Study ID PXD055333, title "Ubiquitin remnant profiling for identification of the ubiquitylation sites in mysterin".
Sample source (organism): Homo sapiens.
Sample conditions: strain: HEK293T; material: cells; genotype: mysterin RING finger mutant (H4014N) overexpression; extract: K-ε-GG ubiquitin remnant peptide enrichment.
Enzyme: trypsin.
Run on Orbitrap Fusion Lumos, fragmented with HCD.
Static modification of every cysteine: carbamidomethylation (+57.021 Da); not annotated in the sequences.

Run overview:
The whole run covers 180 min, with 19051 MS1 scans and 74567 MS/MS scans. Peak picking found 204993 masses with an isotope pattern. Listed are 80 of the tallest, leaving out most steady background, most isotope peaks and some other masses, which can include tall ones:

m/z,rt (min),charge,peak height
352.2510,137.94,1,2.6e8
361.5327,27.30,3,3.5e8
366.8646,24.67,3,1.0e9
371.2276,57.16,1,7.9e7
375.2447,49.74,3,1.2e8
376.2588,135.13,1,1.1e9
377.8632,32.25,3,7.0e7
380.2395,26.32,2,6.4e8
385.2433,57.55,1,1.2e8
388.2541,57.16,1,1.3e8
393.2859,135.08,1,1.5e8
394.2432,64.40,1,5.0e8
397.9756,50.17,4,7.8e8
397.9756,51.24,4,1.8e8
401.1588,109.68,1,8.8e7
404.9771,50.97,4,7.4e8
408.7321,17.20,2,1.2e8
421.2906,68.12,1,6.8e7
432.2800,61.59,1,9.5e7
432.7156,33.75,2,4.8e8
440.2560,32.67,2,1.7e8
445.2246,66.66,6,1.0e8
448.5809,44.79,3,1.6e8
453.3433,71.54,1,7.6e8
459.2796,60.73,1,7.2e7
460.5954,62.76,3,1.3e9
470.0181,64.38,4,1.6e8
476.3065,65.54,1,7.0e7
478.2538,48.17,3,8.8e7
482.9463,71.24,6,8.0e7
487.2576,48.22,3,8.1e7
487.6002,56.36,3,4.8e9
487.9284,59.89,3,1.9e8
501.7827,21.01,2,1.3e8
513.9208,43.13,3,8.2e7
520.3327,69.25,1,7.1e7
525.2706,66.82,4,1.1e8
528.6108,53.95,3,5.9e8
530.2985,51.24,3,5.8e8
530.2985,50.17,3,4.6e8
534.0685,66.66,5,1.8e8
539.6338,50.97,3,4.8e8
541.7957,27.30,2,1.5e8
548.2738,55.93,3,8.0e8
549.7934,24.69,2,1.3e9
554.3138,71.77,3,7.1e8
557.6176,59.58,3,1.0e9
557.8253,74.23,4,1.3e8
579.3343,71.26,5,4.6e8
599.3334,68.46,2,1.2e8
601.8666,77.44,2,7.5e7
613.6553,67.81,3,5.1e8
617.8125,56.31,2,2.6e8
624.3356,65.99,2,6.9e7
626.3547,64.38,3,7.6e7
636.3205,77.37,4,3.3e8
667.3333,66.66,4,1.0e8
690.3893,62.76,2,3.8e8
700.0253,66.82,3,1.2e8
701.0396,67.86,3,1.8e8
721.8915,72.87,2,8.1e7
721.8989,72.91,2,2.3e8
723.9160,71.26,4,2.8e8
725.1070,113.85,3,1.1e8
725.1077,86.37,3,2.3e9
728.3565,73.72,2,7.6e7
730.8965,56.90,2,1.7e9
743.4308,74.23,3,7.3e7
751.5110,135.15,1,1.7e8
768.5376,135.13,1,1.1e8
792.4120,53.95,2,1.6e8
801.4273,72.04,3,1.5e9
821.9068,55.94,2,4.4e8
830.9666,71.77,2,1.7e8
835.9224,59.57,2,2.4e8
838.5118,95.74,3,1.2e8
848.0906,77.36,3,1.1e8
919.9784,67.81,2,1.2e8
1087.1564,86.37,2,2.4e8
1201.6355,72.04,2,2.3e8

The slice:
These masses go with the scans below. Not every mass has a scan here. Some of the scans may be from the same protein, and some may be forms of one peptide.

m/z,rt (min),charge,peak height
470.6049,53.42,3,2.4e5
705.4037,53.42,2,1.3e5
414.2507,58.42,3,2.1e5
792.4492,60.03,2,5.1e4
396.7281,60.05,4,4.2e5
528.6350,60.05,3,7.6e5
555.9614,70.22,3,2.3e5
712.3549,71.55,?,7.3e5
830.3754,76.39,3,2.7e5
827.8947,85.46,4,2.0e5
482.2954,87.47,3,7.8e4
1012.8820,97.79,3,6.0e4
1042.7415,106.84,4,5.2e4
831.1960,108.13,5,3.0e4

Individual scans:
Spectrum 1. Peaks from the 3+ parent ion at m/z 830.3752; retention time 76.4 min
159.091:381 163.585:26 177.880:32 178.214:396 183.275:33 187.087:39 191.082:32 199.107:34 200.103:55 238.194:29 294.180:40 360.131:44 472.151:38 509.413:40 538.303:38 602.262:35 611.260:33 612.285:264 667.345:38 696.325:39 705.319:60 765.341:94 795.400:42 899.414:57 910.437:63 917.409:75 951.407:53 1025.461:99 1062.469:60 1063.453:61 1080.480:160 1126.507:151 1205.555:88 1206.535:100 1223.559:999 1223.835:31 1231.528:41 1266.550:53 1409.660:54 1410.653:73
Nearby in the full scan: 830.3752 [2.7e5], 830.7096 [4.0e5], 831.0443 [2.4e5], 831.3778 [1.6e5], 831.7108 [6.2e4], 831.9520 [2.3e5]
Candidates, best first: {"ESVK(gg)CAQYWPTDDQEMLFK": "99%"}
Fragment ions:
y10	1223.559
immonium W	159.091
y10²⁺	612.285
b8	1080.480
y9	1126.507
y10-NH3	1206.535
y8	1025.461
y10-H2O	1205.555
b7	917.409
y11 M+1	1410.653
y7	910.437
b8-NH3	1063.453
b8-H2O	1062.469
y11²⁺	705.319
b7-H2O	899.414
internal AQ	200.103
y11	1409.660
b9	1266.550
internal CAQ	360.131
y6	795.400
y2	294.180
y11-H2O²⁺	696.325
y4	538.303
y5	667.345
internal PT	199.107

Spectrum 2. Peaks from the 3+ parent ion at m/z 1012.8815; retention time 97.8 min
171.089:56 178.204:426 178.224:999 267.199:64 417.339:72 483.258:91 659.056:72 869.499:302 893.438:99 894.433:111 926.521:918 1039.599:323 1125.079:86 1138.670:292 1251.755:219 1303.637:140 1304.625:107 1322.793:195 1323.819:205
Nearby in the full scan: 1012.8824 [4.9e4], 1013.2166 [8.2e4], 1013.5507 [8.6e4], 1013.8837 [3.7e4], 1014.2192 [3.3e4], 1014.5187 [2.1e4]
Candidates, best first: {"LAQTSDVNK(gg)MTPSNIAIVLGPNLLWAR": "90%"}
Fragment ions:
y8	926.521
y9	1039.599
y7	869.499
y10	1138.670
y11	1251.755
y12	1322.793
b11	1303.637
b16²⁺	893.438
b5-H2O	483.258

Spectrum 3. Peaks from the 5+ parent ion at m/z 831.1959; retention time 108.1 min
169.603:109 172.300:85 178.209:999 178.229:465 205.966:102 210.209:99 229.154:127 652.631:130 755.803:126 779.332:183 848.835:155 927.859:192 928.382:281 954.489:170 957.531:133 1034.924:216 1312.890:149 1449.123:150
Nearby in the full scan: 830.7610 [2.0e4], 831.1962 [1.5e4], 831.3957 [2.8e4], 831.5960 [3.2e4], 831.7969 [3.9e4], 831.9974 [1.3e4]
Candidates, best first: {"TDEQALLSSILAK(gg)TASNIIDVSAADSQGMEQHEYMDR": "60%", "something else": "40%"}
Fragment ions:
y18²⁺	1034.924
y16²⁺	927.859
y14²⁺	848.835
y12²⁺	755.803

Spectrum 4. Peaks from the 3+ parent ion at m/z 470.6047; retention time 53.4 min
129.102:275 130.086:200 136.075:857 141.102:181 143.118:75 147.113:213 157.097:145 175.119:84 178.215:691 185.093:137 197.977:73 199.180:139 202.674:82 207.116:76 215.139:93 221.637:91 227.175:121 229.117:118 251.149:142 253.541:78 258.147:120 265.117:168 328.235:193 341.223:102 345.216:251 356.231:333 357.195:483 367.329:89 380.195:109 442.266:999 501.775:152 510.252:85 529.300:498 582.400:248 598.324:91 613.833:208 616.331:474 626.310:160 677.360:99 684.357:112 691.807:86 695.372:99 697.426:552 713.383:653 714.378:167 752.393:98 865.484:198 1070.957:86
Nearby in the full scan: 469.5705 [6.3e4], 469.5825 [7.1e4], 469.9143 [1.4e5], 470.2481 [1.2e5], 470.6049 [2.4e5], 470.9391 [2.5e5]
Candidates, best first: {"K(gg)LLLDPSSPPTK": "99%"}
Fragment ions:
y4	442.266
y7	713.383
b5	697.426
y5	529.300
y7²⁺	357.195
y6	616.331
b2	356.231
y1-H2O	129.102
y3	345.216
b4	582.400
y1	147.113
y1-NH3	130.086
a2	328.235
internal PS-CO	157.097
internal LL-CO	199.180
internal PS	185.093
internal LL	227.175
internal LD	229.117
y7-H2O	695.372
y4²⁺	221.637
y6-H2O	598.324

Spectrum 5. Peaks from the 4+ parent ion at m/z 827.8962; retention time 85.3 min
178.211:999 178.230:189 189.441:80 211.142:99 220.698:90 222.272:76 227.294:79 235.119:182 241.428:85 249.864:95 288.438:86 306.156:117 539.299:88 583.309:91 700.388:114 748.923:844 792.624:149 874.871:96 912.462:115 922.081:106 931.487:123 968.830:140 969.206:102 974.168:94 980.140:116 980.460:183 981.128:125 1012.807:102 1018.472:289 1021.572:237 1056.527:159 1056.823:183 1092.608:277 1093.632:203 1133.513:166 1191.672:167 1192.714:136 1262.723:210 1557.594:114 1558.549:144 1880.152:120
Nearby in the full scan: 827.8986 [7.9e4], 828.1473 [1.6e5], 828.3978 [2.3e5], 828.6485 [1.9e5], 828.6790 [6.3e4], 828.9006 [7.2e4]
Candidates, best first: {"AALDCSTSHLDEFYSDPHAVAGALK(gg)SYLR": "90%"}
Fragment ions:
y13²⁺	748.923
y26³⁺	1018.472
y9	1092.608
y8	1021.572
y11	1262.723
y10	1191.672
y16²⁺	931.487
internal PHA	306.156
y25³⁺	980.140
y12²⁺	700.388

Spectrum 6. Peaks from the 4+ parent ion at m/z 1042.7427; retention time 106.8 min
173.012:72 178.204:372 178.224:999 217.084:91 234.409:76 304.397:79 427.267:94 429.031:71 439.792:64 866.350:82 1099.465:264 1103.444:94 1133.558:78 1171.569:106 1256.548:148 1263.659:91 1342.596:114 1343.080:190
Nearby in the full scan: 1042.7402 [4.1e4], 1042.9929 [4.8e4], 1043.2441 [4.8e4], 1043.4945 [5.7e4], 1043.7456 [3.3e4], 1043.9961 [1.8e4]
Candidates, best first: {"TDEQALLSSILAK(gg)TASNIIDVSAADSQGMEQHEYM(ox)DR": "55%", "TDEQALLSSILAK(gg)TASNIIDVSAADSQGM(ox)EQHEYMDR": "5%", "something else": "40%"}
Fragment ions (top candidate):
y19²⁺	1099.465
y22²⁺	1256.548
y24²⁺	1342.596
internal LAK(gg)	427.267
b2	217.084
y6	866.350

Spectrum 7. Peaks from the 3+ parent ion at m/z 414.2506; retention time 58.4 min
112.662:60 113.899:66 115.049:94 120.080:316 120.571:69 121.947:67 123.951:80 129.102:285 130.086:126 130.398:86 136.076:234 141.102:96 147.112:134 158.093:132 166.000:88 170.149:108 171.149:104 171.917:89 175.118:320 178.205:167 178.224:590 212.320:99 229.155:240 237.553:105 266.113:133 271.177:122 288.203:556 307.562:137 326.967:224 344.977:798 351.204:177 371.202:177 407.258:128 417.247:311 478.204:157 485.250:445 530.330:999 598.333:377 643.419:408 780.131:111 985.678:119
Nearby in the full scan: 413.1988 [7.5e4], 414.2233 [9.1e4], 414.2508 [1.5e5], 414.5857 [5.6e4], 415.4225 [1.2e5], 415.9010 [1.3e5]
Candidates, best first: {"K(gg)QNLLLELR": "99%"}
Fragment ions:
y4	530.330
y2	288.203
b3	485.250
y5	643.419
b4	598.333
y1	175.118
y3	417.247
b2	371.202
y1-NH3	158.093
y2-NH3	271.177

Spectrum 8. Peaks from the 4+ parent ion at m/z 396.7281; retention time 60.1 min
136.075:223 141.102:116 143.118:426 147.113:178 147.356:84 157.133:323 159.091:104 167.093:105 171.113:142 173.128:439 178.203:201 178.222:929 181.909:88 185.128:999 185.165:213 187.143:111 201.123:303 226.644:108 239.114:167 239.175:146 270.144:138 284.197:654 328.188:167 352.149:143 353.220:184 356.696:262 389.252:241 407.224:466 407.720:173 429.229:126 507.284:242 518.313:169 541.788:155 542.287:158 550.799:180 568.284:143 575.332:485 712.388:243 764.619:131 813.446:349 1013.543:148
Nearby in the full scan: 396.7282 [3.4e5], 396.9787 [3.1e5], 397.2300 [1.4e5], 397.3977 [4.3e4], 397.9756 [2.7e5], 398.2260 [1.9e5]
Candidates, best first: {"LAVLSSSLTHWK(gg)K": "98%"}
Fragment ions:
b2	185.128
b3	284.197
y3	575.332
y5²⁺	407.224
internal LS-CO	173.128
internal AV-CO	143.118
y5	813.446
a2	157.133
internal LS	201.123
y4²⁺	356.696
y4	712.388
y7²⁺	507.284
y2	389.252
y8²⁺	550.799
y1	147.113
internal TH	239.114
y8-NH3²⁺	542.287
y8-H2O²⁺	541.788
y7	1013.543
internal AV	171.113
immonium W	159.091

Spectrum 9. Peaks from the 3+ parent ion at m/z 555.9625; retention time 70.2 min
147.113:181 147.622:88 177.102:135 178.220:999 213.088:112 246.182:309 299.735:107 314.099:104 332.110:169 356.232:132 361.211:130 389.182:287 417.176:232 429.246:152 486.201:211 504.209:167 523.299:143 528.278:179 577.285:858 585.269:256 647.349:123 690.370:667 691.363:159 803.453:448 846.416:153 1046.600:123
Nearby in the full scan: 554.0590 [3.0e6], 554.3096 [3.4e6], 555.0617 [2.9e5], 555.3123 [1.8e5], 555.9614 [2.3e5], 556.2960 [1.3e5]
Candidates, best first: {"ETGFSVK(gg)LLSEDVK": "99%"}
Fragment ions:
y5	577.285
y6	690.370
y7	803.453
y2	246.182
b4-H2O	417.176
y1	147.113
internal SED	332.110
b5-H2O	504.209
internal SVK(gg)	429.246
y8²⁺	523.299
internal K(gg)L	356.232
y3	361.211
b2-H2O	213.088
internal SED-H2O	314.099

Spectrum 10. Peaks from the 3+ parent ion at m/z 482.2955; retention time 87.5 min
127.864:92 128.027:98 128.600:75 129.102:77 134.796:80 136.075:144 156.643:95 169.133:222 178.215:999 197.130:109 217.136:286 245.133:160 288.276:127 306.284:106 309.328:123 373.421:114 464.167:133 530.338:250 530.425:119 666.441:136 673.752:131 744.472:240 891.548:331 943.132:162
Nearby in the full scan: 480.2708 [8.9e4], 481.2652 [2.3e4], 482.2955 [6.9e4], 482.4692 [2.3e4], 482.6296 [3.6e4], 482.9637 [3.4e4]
Candidates, best first: {"MLLPVFTLK(gg)LR": "90%"}
Fragment ions:
y6	891.548
a2	217.136
y3	530.338
y5	744.472
b2	245.133

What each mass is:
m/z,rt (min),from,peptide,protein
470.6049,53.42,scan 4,K(gg)LLLDPSSPPTK,LAMTOR1
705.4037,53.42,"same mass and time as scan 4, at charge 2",K(gg)LLLDPSSPPTK,LAMTOR1
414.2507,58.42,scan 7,K(gg)QNLLLELR,BBS2
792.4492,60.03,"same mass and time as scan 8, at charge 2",LAVLSSSLTHWK(gg)K,LAMTOR1
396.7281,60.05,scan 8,LAVLSSSLTHWK(gg)K,LAMTOR1
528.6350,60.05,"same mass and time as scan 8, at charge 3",LAVLSSSLTHWK(gg)K,LAMTOR1
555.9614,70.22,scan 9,ETGFSVK(gg)LLSEDVK,PTPN2
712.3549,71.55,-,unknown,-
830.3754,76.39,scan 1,ESVK(gg)CAQYWPTDDQEMLFK,PTPN2
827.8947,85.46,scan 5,AALDCSTSHLDEFYSDPHAVAGALK(gg)SYLR,ARHGAP17
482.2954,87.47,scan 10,MLLPVFTLK(gg)LR,BBS2
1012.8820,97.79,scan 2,LAQTSDVNK(gg)MTPSNIAIVLGPNLLWAR,ARHGAP17
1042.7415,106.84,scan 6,TDEQALLSSILAK(gg)TASNIIDVSAADSQGMEQHEYM(ox)DR (uncertain),"LAMTOR1, if the peptide is right"
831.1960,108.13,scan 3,TDEQALLSSILAK(gg)TASNIIDVSAADSQGMEQHEYMDR (uncertain),"LAMTOR1, if the peptide is right"

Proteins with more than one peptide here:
- Scans 1 and 9: 2 peptides of Tyrosine-protein phosphatase non-receptor type 2 (PTPN2, P17706). These scans cover residues 119-151 of its 415 residues.
- Scans 2 and 5: 2 peptides of Rho GTPase-activating protein 17 (ARHGAP17, Q68EM7). These scans cover residues 301-329 and 385-411 of its 881 residues.
- Scans 4 and 8: 2 peptides of Ragulator complex protein LAMTOR1 (LAMTOR1, Q6IAA8). These scans cover residues 20-31 and 92-104 of its 161 residues. Scans 3 and 6 may belong here too.
- Scans 7 and 10: 2 peptides of BBSome complex member BBS2 (BBS2, Q9BXC9). These scans cover residues 1-11 and 345-353 of its 721 residues.